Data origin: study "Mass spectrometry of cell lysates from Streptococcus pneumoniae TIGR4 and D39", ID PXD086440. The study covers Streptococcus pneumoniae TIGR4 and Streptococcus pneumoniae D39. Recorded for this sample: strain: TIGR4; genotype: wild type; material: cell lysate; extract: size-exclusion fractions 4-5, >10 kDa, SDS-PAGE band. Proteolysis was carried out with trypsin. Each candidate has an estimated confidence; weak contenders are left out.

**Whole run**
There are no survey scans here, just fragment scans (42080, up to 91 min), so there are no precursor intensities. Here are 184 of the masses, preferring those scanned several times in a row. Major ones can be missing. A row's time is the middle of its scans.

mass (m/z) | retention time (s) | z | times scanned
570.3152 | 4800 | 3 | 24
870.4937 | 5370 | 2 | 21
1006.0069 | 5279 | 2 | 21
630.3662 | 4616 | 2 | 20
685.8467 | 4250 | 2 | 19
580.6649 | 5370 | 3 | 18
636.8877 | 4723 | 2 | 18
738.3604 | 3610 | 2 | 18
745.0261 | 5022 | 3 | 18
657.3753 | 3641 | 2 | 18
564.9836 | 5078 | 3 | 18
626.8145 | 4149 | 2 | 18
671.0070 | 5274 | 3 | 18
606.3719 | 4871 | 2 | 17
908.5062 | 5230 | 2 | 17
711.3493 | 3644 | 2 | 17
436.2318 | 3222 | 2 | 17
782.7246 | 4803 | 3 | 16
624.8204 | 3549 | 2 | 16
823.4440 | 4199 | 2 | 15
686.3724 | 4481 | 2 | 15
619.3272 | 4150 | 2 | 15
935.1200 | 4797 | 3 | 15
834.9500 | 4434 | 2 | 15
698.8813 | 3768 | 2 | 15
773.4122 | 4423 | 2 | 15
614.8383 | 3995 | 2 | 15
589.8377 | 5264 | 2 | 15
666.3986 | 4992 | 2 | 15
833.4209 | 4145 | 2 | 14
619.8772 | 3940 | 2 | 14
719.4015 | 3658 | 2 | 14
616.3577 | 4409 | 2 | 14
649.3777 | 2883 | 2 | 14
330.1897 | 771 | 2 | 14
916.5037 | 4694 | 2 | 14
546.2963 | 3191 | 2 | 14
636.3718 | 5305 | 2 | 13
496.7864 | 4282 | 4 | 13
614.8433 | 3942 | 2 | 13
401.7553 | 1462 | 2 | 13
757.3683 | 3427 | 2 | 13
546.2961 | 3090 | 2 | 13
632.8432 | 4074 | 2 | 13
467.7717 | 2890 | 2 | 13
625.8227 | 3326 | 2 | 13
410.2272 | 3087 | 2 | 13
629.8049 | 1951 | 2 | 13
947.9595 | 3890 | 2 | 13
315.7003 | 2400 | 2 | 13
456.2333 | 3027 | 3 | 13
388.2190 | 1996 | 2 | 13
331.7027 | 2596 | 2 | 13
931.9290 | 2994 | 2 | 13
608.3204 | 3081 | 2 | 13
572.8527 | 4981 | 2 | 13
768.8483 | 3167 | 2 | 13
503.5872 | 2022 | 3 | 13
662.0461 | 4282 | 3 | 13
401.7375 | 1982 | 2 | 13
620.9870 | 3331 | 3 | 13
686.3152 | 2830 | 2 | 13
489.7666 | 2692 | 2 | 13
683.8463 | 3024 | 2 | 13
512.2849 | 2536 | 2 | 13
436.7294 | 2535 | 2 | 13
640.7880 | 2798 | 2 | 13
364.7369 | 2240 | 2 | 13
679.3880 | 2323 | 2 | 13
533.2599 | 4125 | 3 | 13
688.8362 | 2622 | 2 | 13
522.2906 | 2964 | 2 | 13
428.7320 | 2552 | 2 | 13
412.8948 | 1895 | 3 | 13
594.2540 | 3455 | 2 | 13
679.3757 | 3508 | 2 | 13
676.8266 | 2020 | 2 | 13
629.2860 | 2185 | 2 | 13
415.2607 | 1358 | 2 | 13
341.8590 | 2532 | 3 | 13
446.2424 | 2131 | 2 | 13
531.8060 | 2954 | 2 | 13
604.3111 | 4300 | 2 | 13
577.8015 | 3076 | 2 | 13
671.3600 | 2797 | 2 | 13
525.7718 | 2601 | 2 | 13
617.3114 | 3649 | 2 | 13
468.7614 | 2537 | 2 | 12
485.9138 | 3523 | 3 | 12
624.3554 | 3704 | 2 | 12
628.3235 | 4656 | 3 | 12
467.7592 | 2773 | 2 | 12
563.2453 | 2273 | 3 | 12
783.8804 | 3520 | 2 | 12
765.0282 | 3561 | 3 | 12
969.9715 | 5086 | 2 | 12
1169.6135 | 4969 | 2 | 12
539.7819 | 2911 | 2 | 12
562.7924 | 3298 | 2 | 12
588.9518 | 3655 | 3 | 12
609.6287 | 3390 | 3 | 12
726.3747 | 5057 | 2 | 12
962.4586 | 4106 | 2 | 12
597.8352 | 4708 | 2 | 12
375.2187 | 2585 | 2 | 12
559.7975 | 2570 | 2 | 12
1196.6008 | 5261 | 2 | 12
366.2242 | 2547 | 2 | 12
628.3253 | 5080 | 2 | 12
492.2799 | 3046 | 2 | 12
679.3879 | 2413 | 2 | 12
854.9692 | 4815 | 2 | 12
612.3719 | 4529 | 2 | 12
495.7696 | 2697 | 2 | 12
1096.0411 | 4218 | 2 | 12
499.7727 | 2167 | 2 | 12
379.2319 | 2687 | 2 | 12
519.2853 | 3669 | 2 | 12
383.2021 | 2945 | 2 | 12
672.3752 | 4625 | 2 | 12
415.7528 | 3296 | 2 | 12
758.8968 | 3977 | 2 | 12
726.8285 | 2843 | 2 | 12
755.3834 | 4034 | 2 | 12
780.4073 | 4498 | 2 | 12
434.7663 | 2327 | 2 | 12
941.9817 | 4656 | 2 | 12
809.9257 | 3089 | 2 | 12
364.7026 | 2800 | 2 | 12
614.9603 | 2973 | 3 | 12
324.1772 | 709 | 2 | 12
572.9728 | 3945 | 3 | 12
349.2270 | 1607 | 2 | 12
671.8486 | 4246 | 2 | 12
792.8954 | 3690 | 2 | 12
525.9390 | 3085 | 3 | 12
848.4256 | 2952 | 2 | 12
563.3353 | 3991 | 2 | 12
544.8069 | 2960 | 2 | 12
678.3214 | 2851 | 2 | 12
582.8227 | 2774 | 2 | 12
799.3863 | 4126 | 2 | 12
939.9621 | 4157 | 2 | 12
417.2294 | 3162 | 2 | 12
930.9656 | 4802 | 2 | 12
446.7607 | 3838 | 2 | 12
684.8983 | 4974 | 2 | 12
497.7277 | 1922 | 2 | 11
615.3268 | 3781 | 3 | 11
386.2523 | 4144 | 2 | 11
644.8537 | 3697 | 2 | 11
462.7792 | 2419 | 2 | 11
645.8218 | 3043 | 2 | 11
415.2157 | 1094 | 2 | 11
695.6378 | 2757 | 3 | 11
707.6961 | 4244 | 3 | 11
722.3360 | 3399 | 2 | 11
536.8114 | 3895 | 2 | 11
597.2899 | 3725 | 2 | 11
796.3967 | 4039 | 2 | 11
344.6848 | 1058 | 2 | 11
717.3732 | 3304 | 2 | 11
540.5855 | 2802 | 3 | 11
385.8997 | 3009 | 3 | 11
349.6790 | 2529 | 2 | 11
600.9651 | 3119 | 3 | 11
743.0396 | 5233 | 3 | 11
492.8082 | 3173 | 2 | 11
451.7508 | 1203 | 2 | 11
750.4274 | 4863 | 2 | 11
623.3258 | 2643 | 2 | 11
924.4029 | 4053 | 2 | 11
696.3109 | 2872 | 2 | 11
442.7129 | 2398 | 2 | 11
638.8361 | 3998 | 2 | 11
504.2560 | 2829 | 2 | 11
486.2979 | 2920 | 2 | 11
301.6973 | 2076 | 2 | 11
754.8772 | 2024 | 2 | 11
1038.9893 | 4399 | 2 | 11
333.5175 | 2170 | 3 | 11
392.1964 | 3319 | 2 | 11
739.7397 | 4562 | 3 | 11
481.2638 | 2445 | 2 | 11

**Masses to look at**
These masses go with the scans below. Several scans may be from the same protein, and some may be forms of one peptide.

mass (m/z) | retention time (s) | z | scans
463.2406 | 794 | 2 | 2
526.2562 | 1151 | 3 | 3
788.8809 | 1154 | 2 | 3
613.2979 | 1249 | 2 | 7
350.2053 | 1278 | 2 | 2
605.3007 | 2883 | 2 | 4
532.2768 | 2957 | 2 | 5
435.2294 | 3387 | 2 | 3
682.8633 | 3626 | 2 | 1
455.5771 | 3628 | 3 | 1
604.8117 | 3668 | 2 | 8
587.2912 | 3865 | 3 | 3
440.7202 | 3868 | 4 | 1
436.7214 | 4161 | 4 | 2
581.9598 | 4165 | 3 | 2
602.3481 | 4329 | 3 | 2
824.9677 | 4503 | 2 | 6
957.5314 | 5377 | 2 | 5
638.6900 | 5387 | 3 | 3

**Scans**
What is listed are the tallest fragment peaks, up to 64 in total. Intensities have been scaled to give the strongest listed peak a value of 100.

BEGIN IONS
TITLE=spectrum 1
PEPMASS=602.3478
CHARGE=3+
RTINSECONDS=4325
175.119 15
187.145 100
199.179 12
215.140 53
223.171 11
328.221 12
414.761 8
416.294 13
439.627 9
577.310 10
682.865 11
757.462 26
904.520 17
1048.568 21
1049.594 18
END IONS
Possible sequences:
1. TLLITGGTGSFGNAVLKR, probability 0.90
Identified fragments: 175.119 is y1, 187.145 is a2, 215.140 is b2, 328.221 is b3, 416.294 is y3, 682.865 is y14^2, 757.462 is y7, 904.520 is y8, 1048.568 is b11

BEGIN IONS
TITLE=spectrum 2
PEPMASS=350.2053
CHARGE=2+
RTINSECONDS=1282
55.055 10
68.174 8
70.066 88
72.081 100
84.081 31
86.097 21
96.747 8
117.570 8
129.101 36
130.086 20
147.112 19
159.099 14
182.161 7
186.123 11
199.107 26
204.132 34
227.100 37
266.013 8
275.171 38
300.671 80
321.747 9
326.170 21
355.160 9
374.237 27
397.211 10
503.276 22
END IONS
Possible sequences:
1. VPEVAGK, probability 0.99
Identified fragments: 70.066 is P immonium, 72.081 is V immonium, 84.081 is K-NH3 immonium, 129.101 is y1-H2O, 130.086 is y1-NH3, 147.112 is y1, 186.123 is y2-H2O, 199.107 is PE-CO internal, 204.132 is y2, 227.100 is PE internal, 275.171 is y3, 300.671 is y6^2, 326.170 is b3, 374.237 is y4, 503.276 is y5

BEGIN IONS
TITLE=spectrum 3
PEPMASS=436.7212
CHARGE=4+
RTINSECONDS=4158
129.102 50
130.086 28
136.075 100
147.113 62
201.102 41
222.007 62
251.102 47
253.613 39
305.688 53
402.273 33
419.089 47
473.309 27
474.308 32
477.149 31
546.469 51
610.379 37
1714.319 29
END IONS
Possible sequences:
1. NAMHGVDYVFHAAALK, probability 0.90
Identified fragments: 129.102 is y1-H2O, 130.086 is y1-NH3, 136.075 is Y immonium, 147.113 is y1, 305.688 is y6^2, 402.273 is y4, 473.309 is y5

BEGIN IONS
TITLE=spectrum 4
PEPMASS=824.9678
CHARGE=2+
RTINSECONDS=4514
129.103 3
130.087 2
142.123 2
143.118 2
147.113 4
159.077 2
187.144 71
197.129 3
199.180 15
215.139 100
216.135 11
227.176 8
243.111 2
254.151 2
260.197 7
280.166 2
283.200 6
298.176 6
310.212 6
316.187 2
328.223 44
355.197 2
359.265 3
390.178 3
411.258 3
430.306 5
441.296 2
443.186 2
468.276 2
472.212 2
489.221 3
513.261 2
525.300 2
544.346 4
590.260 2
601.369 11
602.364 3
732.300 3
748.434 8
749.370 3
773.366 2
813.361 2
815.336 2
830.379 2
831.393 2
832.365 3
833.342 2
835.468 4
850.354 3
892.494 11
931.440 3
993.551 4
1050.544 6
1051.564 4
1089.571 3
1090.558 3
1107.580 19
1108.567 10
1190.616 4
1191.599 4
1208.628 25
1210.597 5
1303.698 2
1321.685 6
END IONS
Compared with scan 1, the neutral mass is about 156.10 Da lighter. Shared peaks include that scan's b2 and b3. Shifted by that mass: that scan's y3 to 260.197 (y2 here), y7 to 601.369 (y6 here), y8 to 748.434 (y7 here).
Possible sequences:
1. TLLITGGTGSFGNAVLK, probability 0.99
Identified fragments: 129.103 is y1-H2O, 130.087 is y1-NH3, 147.113 is y1, 159.077 is TG internal, 187.144 is a2, 197.129 is b2-H2O, 199.180 is LL-CO internal, 215.139 is b2, 227.176 is LL internal, 243.111 is GNA internal, 260.197 is y2, 310.212 is b3-H2O, 328.223 is b3, 359.265 is y3, 390.178 is FGNA internal, 430.306 is y4, 544.346 is y5, 601.369 is y6, 748.434 is y7, 835.468 is y8, 892.494 is y9, 1050.544 is y11, 1089.571 is y12-H2O, 1090.558 is y12-NH3, 1107.580 is y12, 1190.616 is y13-H2O, 1191.599 is y13-NH3, 1208.628 is y13, 1303.698 is y14-H2O

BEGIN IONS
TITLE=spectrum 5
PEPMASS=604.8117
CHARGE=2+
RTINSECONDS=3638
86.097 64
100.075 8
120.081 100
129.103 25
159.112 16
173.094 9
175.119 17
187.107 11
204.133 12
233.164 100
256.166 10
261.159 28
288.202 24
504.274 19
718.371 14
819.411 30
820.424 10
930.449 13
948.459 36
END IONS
Possible sequences:
1. FLETDVSEIR, probability 0.99
Identified fragments: 86.097 is L/I immonium, 120.081 is F immonium, 159.112 is VS-CO internal, 175.119 is y1, 187.107 is VS internal, 233.164 is a2, 261.159 is b2, 288.202 is y2, 504.274 is y4, 718.371 is y6, 819.411 is y7, 930.449 is y8-H2O, 948.459 is y8

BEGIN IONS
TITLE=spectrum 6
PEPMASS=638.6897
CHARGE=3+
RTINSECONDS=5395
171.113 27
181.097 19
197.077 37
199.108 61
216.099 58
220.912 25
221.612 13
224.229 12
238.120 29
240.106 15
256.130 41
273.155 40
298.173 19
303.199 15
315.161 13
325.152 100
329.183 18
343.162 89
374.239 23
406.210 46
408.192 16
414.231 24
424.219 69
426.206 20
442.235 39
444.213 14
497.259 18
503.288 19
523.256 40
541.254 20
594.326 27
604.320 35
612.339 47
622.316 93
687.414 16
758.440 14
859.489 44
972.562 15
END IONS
Possible sequences:
1. TNILGTENVLTAAIEAGVK, probability 0.60
2. TNVLGTENILTAAIEAGVK, probability 0.35
The evidence is split between these peptides.
Identified fragments, taking the likeliest candidate: 216.099 is b2, 303.199 is y3, 329.183 is b3, 374.239 is y4, 503.288 is y5, 687.414 is y7, 758.440 is y8, 859.489 is y9, 972.562 is y10

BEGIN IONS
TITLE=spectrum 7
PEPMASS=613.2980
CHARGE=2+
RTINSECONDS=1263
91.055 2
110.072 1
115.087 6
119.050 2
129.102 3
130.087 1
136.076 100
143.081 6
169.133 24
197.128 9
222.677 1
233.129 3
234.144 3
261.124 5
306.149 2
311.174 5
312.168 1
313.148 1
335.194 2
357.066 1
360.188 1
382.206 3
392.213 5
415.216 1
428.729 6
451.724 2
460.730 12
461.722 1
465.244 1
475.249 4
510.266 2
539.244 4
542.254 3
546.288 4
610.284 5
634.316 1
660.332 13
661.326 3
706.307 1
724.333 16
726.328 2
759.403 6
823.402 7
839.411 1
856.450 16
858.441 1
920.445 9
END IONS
Possible sequences:
1. AAYPVNAM[+15.9949]GTSK, probability 0.99
Identified fragments: 115.087 is a2, 129.102 is y1-H2O, 130.087 is y1-NH3, 136.076 is Y immonium, 143.081 is b2, 169.133 is PV-CO internal, 197.128 is PV internal, 233.129 is YP-CO internal, 234.144 is y2, 261.124 is YP internal, 306.149 is b3, 335.194 is y3, 360.188 is YPV internal, 382.206 is PVNA internal, 392.213 is y4, 428.729 is y9-CH4SO^2, 451.724 is y9-H2O^2, 460.730 is y9^2, 475.249 is y5-CH4SO, 539.244 is y5, 542.254 is y10^2, 546.288 is y6-CH4SO, 610.284 is y6, 660.332 is y7-CH4SO, 706.307 is y7-H2O, 724.333 is y7, 759.403 is y8-CH4SO, 823.402 is y8, 856.450 is y9-CH4SO, 920.445 is y9

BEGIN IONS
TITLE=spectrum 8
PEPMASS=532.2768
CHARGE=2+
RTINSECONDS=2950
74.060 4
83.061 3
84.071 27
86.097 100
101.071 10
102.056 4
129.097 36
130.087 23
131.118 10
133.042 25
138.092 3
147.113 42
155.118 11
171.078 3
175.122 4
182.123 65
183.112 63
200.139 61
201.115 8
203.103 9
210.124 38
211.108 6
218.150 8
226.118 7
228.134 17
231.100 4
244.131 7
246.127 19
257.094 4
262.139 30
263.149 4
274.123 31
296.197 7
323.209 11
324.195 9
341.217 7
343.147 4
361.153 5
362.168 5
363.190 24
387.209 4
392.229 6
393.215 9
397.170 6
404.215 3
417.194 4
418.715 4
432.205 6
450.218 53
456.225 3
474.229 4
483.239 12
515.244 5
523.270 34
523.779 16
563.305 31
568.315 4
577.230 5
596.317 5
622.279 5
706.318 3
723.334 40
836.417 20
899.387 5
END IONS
Possible sequences:
1. QVIC[+57.0215]LSTDK, probability 0.99
Identified fragments: 74.060 is T immonium, 86.097 is L/I immonium, 101.071 is a1, 130.087 is y1-NH3, 133.042 is C(cam) immonium, 147.113 is y1, 200.139 is a2, 210.124 is b2-H2O, 211.108 is b2-NH3, 228.134 is b2, 244.131 is y2-H2O, 246.127 is IC[+57.0215]-CO internal, 262.139 is y2, 274.123 is IC[+57.0215] internal, 323.209 is b3-H2O, 324.195 is b3-NH3, 341.217 is b3, 361.153 is C[+57.0215]LS internal, 362.168 is y6^2, 363.190 is y3, 418.715 is y7^2, 432.205 is y4-H2O, 450.218 is y4, 483.239 is b4-H2O, 523.270 is precursor-H2O^2, 563.305 is y5, 596.317 is b5-H2O, 723.334 is y6, 836.417 is y7

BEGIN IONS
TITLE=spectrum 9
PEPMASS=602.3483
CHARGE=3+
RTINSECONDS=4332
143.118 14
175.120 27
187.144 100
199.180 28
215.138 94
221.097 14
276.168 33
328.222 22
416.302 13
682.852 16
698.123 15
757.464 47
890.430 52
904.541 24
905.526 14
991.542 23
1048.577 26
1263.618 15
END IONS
Same precursor as scan 1 and at about the same time. Recurring here: scan 1's b2, b3, b11, y1, y3, y7 and y8.
Possible sequences:
1. TLLITGGTGSFGNAVLKR, probability 0.90
Identified fragments: 175.120 is y1, 187.144 is a2, 215.138 is b2, 328.222 is b3, 416.302 is y3, 757.464 is y7, 904.541 is y8, 1048.577 is b11

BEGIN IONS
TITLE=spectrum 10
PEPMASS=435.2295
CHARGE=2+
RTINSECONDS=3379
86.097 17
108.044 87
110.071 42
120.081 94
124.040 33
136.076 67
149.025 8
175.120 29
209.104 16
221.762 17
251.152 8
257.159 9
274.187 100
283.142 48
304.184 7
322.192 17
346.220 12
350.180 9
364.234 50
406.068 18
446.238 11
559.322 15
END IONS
Possible sequences:
1. FYLGDVR, probability 0.98
Identified fragments: 86.097 is L/I immonium, 120.081 is F immonium, 136.076 is Y immonium, 175.120 is y1, 257.159 is y2-NH3, 274.187 is y2, 283.142 is a2, 446.238 is y4, 559.322 is y5

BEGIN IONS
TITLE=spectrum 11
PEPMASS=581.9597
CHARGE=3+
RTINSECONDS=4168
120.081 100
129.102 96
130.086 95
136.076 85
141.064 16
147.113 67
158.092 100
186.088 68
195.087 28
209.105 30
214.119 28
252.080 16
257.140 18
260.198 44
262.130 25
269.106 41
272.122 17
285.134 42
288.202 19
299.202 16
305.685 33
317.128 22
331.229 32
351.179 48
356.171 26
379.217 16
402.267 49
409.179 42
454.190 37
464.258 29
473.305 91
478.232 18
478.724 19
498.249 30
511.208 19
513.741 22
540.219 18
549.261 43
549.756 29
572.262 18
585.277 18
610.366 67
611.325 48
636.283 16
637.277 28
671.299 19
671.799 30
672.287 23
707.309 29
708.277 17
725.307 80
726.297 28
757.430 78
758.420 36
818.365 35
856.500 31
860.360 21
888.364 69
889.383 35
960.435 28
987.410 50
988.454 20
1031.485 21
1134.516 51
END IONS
Same neutral mass as scan 3, in a different charge state and at about the same time. The peaks in common include scan 3's y1, y4, y5 and y6^2.
Possible sequences:
1. NAMHGVDYVFHAAALK, probability 0.99
Identified fragments: 120.081 is F immonium, 129.102 is y1-H2O, 130.086 is y1-NH3, 136.076 is Y immonium, 147.113 is y1, 158.092 is a2, 186.088 is b2, 195.087 is HG internal, 214.119 is AAA internal, 257.140 is FH-CO internal, 260.198 is y2, 269.106 is MH internal, 272.122 is GVD internal, 285.134 is FH internal, 305.685 is y6^2, 317.128 is b3, 331.229 is y3, 351.179 is HAAA internal, 356.171 is FHA internal, 379.217 is y7^2, 402.267 is y4, 409.179 is HGVD internal, 454.190 is b4, 473.305 is y5, 511.208 is b5, 610.366 is y6, 636.283 is b11^2, 671.799 is b12^2, 707.309 is b13^2, 708.277 is b7-NH3, 725.307 is b7, 757.430 is y7, 856.500 is y8, 888.364 is b8, 1134.516 is b10

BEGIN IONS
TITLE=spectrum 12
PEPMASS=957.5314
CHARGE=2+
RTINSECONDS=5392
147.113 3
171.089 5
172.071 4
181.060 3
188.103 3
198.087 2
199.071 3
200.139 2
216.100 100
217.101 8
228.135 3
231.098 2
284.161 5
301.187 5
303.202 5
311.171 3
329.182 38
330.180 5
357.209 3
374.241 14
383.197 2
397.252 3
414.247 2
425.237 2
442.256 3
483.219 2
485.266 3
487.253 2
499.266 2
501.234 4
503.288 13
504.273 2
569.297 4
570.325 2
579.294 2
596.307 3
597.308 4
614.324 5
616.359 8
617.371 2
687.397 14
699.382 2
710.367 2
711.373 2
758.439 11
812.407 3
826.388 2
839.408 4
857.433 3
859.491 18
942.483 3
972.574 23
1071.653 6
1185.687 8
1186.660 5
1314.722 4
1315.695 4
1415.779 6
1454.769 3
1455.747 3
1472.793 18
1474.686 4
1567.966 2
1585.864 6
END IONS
Possible sequences:
1. TNILGTENVLTAAIEAGVK, probability 0.99
Identified fragments: 147.113 is y1, 188.103 is a2, 198.087 is b2-H2O, 199.071 is b2-NH3, 200.139 is NI-CO internal, 216.100 is b2, 228.135 is NI internal, 231.098 is TE internal, 301.187 is a3, 303.202 is y3, 311.171 is b3-H2O, 329.182 is b3, 357.209 is y4-NH3, 374.241 is y4, 425.237 is b4-NH3, 485.266 is y5-H2O, 503.288 is y5, 616.359 is y6, 687.397 is y7, 699.382 is y14-H2O^2, 711.373 is b7-H2O, 758.439 is y8, 826.388 is b8-NH3, 859.491 is y9, 942.483 is b9, 972.574 is y10, 1071.653 is y11, 1185.687 is y12, 1314.722 is y13, 1415.779 is y14, 1454.769 is y15-H2O, 1455.747 is y15-NH3, 1472.793 is y15, 1585.864 is y16

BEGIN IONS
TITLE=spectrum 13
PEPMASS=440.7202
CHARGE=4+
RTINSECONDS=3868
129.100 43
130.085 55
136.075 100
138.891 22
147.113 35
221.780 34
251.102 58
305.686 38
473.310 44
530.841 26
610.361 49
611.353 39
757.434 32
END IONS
Relative to scan 11, the neutral mass is about 15.99 Da heavier. Shared peaks include that scan's y1, y5, y6, y6^2 and y7.
Possible sequences:
1. NAM[+15.9949]HGVDYVFHAAALK, probability 0.90
Identified fragments: 129.100 is y1-H2O, 130.085 is y1-NH3, 136.075 is Y immonium, 147.113 is y1, 305.686 is y6^2, 473.310 is y5, 610.361 is y6, 757.434 is y7

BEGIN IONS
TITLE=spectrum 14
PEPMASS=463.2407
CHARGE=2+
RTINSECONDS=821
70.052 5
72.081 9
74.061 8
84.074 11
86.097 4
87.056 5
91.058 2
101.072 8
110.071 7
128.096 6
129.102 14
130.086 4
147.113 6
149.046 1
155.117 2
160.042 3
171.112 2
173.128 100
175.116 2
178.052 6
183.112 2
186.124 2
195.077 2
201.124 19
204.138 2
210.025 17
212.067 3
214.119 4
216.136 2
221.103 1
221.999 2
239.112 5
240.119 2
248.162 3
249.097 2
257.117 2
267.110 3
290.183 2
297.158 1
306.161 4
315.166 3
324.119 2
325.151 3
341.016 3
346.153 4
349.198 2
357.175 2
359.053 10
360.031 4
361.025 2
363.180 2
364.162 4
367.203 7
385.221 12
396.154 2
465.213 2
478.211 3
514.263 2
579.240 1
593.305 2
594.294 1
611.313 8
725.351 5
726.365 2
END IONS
Possible sequences:
1. TVNPEHTK, probability 0.99
Identified fragments: 72.081 is V immonium, 74.061 is a1, 87.056 is N immonium, 110.071 is H immonium, 129.102 is y1-H2O, 130.086 is y1-NH3, 147.113 is y1, 173.128 is a2, 183.112 is b2-H2O, 186.124 is VN-CO internal, 201.124 is b2, 214.119 is VN internal, 221.103 is HT-H2O internal, 239.112 is HT internal, 248.162 is y2, 249.097 is EH-H2O internal, 267.110 is EH internal, 297.158 is b3-H2O, 306.161 is y5^2, 315.166 is b3, 346.153 is PEH-H2O internal, 363.180 is y6^2, 364.162 is PEH internal, 367.203 is y3-H2O, 385.221 is y3, 514.263 is y4, 593.305 is y5-H2O, 594.294 is y5-NH3, 611.313 is y5, 725.351 is y6

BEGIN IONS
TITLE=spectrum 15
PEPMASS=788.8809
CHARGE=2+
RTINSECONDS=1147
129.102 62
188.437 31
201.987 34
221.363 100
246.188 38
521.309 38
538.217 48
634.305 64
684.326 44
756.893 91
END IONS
Possible sequences:
1. KQDDM[+15.9949]RHEFQVK, probability 0.60
2. none of these, probability 0.40
Identified fragments: 129.102 is y1-H2O, 521.309 is y4

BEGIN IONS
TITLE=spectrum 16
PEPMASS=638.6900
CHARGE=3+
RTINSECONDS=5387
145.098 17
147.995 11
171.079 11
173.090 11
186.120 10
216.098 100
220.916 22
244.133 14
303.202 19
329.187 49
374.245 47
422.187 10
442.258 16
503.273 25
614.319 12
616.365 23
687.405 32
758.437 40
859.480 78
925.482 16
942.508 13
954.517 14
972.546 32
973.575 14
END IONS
Same neutral mass as scan 12, at another charge and at about the same time. Shared peaks include scan 12's b2, b3, y3, y4, y6, y7, y8 and y9.
Possible sequences:
1. TNILGTENVLTAAIEAGVK, probability 0.98
Identified fragments: 145.098 is TA-CO internal, 173.090 is TA internal, 216.098 is b2, 303.202 is y3, 329.187 is b3, 374.245 is y4, 442.258 is b4, 503.273 is y5, 616.365 is y6, 687.405 is y7, 758.437 is y8, 859.480 is y9

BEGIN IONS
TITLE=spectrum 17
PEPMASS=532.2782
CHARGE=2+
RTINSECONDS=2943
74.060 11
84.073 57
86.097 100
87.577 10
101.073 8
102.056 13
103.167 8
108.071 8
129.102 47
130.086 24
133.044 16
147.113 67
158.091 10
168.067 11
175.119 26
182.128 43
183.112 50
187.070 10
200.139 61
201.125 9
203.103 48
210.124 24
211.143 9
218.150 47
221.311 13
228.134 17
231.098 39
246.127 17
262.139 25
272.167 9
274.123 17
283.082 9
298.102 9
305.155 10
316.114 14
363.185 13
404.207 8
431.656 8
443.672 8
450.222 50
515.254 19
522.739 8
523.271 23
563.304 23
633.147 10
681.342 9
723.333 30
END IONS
The same precursor as scan 8 and at about the same time. The peaks in common include scan 8's b2, y1, y2, y3, y4, y5 and y6.
Possible sequences:
1. QVIC[+57.0215]LSTDK, probability 0.99
Identified fragments: 74.060 is T immonium, 86.097 is L/I immonium, 101.073 is a1, 129.102 is y1-H2O, 130.086 is y1-NH3, 133.044 is C(cam) immonium, 147.113 is y1, 183.112 is LS-H2O internal, 200.139 is a2, 201.125 is LS internal, 210.124 is b2-H2O, 228.134 is b2, 246.127 is IC[+57.0215]-CO internal, 262.139 is y2, 274.123 is IC[+57.0215] internal, 363.185 is y3, 450.222 is y4, 523.271 is precursor-H2O^2, 563.304 is y5, 723.333 is y6

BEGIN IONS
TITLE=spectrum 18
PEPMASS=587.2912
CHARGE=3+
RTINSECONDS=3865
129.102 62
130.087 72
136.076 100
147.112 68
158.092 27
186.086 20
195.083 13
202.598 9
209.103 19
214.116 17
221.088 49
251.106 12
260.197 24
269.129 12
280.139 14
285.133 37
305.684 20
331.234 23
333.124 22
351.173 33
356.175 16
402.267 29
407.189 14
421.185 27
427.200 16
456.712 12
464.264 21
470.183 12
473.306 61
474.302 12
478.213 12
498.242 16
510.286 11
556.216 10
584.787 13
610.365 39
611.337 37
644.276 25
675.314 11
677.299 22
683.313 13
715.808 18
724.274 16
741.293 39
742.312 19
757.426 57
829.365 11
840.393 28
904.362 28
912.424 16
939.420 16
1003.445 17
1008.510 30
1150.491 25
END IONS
Same neutral mass as scan 13, at another charge and at about the same time. Recurring here: that scan's y1, y5, y6, y6^2 and y7.
Possible sequences:
1. NAM[+15.9949]HGVDYVFHAAALK, probability 0.99
Identified fragments: 129.102 is y1-H2O, 130.087 is y1-NH3, 136.076 is Y immonium, 147.112 is y1, 158.092 is a2, 186.086 is b2, 209.103 is HA internal, 214.116 is AAA internal, 260.197 is y2, 280.139 is HAA internal, 285.133 is FH internal, 305.684 is y6^2, 331.234 is y3, 333.124 is b3, 402.267 is y4, 470.183 is b4, 473.306 is y5, 510.286 is y9^2, 610.365 is y6, 644.276 is b11^2, 677.299 is b7-CH4SO, 724.274 is b7-NH3, 741.293 is b7, 742.312 is b14-NH3^2, 757.426 is y7, 904.362 is b8, 1003.445 is b9, 1150.491 is b10

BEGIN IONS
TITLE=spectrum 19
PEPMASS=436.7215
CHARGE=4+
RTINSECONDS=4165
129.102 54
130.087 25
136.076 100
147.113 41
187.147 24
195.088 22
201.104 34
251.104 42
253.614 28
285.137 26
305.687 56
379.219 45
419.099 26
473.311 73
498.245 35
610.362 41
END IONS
Same neutral mass as scan 11, at another charge and at about the same time. Shared peaks include that scan's y1, y5, y6, y6^2 and y7^2.
Possible sequences:
1. NAMHGVDYVFHAAALK, probability 0.90
Identified fragments: 129.102 is y1-H2O, 130.087 is y1-NH3, 136.076 is Y immonium, 147.113 is y1, 195.088 is HG internal, 285.137 is FH internal, 305.687 is y6^2, 379.219 is y7^2, 473.311 is y5, 610.362 is y6

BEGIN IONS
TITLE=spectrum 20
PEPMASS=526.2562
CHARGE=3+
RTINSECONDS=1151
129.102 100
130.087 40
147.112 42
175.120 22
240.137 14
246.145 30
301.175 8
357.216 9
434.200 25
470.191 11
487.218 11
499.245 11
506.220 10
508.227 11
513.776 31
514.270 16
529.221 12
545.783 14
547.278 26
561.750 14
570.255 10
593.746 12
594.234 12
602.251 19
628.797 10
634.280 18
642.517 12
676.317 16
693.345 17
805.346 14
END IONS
Possible sequences:
1. KQDDM[+15.9949]RHEFQVK, probability 0.60
2. none of these, probability 0.40
Identified fragments: 129.102 is y1-H2O, 130.087 is y1-NH3, 147.112 is y1, 240.137 is b2-NH3, 357.216 is y3-NH3, 470.191 is b4-NH3, 487.218 is b4, 513.776 is y8-CH4SO^2, 545.783 is y8^2, 570.255 is b5-CH4SO, 593.746 is b9-NH3^2

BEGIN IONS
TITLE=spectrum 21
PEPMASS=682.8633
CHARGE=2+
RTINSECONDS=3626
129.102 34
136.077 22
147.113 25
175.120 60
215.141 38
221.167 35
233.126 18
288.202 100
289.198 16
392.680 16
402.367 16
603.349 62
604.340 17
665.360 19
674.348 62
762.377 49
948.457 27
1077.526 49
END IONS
Compared with scan 5, this peptide measures about 156.10 Da heavier. Recurring here: scan 5's y1, y2 and y8.
Possible sequences:
1. RFLETDVSEIR, probability 0.90
Identified fragments: 175.120 is y1, 288.202 is y2, 603.349 is y5, 674.348 is precursor-NH3^2, 762.377 is b6, 948.457 is y8, 1077.526 is b9

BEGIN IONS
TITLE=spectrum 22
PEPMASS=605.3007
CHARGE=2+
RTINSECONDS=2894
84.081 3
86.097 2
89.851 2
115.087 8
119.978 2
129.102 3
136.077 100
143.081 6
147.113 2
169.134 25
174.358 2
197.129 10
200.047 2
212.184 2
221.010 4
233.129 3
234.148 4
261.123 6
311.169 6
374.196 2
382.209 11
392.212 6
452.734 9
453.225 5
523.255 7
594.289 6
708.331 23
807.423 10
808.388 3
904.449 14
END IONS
Against scan 7, the neutral mass is about 15.99 Da lighter. Shared peaks include that scan's b2, y2 and y4. Shifted by that mass, divided by the ion's charge: that scan's y5 to 523.255, y6 to 594.289, y7 to 708.331, y9 to 904.449, y9^2 to 452.734.
Possible sequences:
1. AAYPVNAMGTSK, probability 0.99
Identified fragments: 84.081 is K-NH3 immonium, 115.087 is a2, 129.102 is y1-H2O, 136.077 is Y immonium, 143.081 is b2, 147.113 is y1, 169.134 is PV-CO internal, 197.129 is PV internal, 233.129 is YP-CO internal, 234.148 is y2, 261.123 is YP internal, 311.169 is PVN internal, 374.196 is y4-H2O, 382.209 is PVNA internal, 392.212 is y4, 452.734 is y9^2, 523.255 is y5, 594.289 is y6, 708.331 is y7, 904.449 is y9

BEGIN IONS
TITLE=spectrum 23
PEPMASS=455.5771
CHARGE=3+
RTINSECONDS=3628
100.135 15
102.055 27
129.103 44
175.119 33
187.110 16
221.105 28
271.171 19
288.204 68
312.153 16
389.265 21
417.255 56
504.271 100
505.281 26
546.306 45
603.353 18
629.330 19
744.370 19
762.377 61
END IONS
Same neutral mass as scan 21, at another charge and at about the same time. Recurring here: that scan's b6, y1, y2 and y5.
Possible sequences:
1. RFLETDVSEIR, probability 0.99
Identified fragments: 102.055 is E immonium, 175.119 is y1, 271.171 is y2-NH3, 288.204 is y2, 389.265 is a3, 417.255 is b3, 504.271 is y4, 546.306 is b4, 603.353 is y5, 629.330 is b5-H2O, 744.370 is b6-H2O, 762.377 is b6

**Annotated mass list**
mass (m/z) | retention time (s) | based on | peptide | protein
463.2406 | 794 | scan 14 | TVNPEHTK | cap4J
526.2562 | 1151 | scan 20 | KQDDM[+15.9949]RHEFQVK (uncertain) | cap4J, if the peptide is right
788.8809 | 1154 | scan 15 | KQDDM[+15.9949]RHEFQVK (uncertain) | cap4J, if the peptide is right
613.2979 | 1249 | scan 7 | AAYPVNAM[+15.9949]GTSK | cap4J
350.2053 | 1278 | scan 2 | VPEVAGK | cap4J
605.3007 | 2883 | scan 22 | AAYPVNAMGTSK | cap4J
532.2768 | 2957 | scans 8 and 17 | QVIC[+57.0215]LSTDK | cap4J
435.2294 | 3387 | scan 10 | FYLGDVR | cap4J
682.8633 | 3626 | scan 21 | RFLETDVSEIR | cap4J
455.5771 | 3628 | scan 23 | RFLETDVSEIR | cap4J
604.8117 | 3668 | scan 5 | FLETDVSEIR | cap4J
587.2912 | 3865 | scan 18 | NAM[+15.9949]HGVDYVFHAAALK | cap4J
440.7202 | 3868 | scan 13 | NAM[+15.9949]HGVDYVFHAAALK | cap4J
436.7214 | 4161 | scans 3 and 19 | NAMHGVDYVFHAAALK | cap4J
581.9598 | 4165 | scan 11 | NAMHGVDYVFHAAALK | cap4J
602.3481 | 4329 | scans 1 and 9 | TLLITGGTGSFGNAVLKR | cap4J
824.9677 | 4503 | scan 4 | TLLITGGTGSFGNAVLK | cap4J
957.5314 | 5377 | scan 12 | TNILGTENVLTAAIEAGVK | cap4J
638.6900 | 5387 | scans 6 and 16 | TNILGTENVLTAAIEAGVK | cap4J

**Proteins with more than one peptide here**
- Scans 1, 2, 3, 4, 5, 7, 8, 9, 10, 11, 12, 13, 14, 16, 17, 18, 19, 21, 22 and 23: 11 peptides of UDP-glucose 4-epimerase (cap4J, A0A0H2UNF8). These scans cover residues 8-35, 55-61, 64-70, 77-92, 107-146 and 159-166 of its 351 residues. Scans 6, 15 and 20 may belong here too.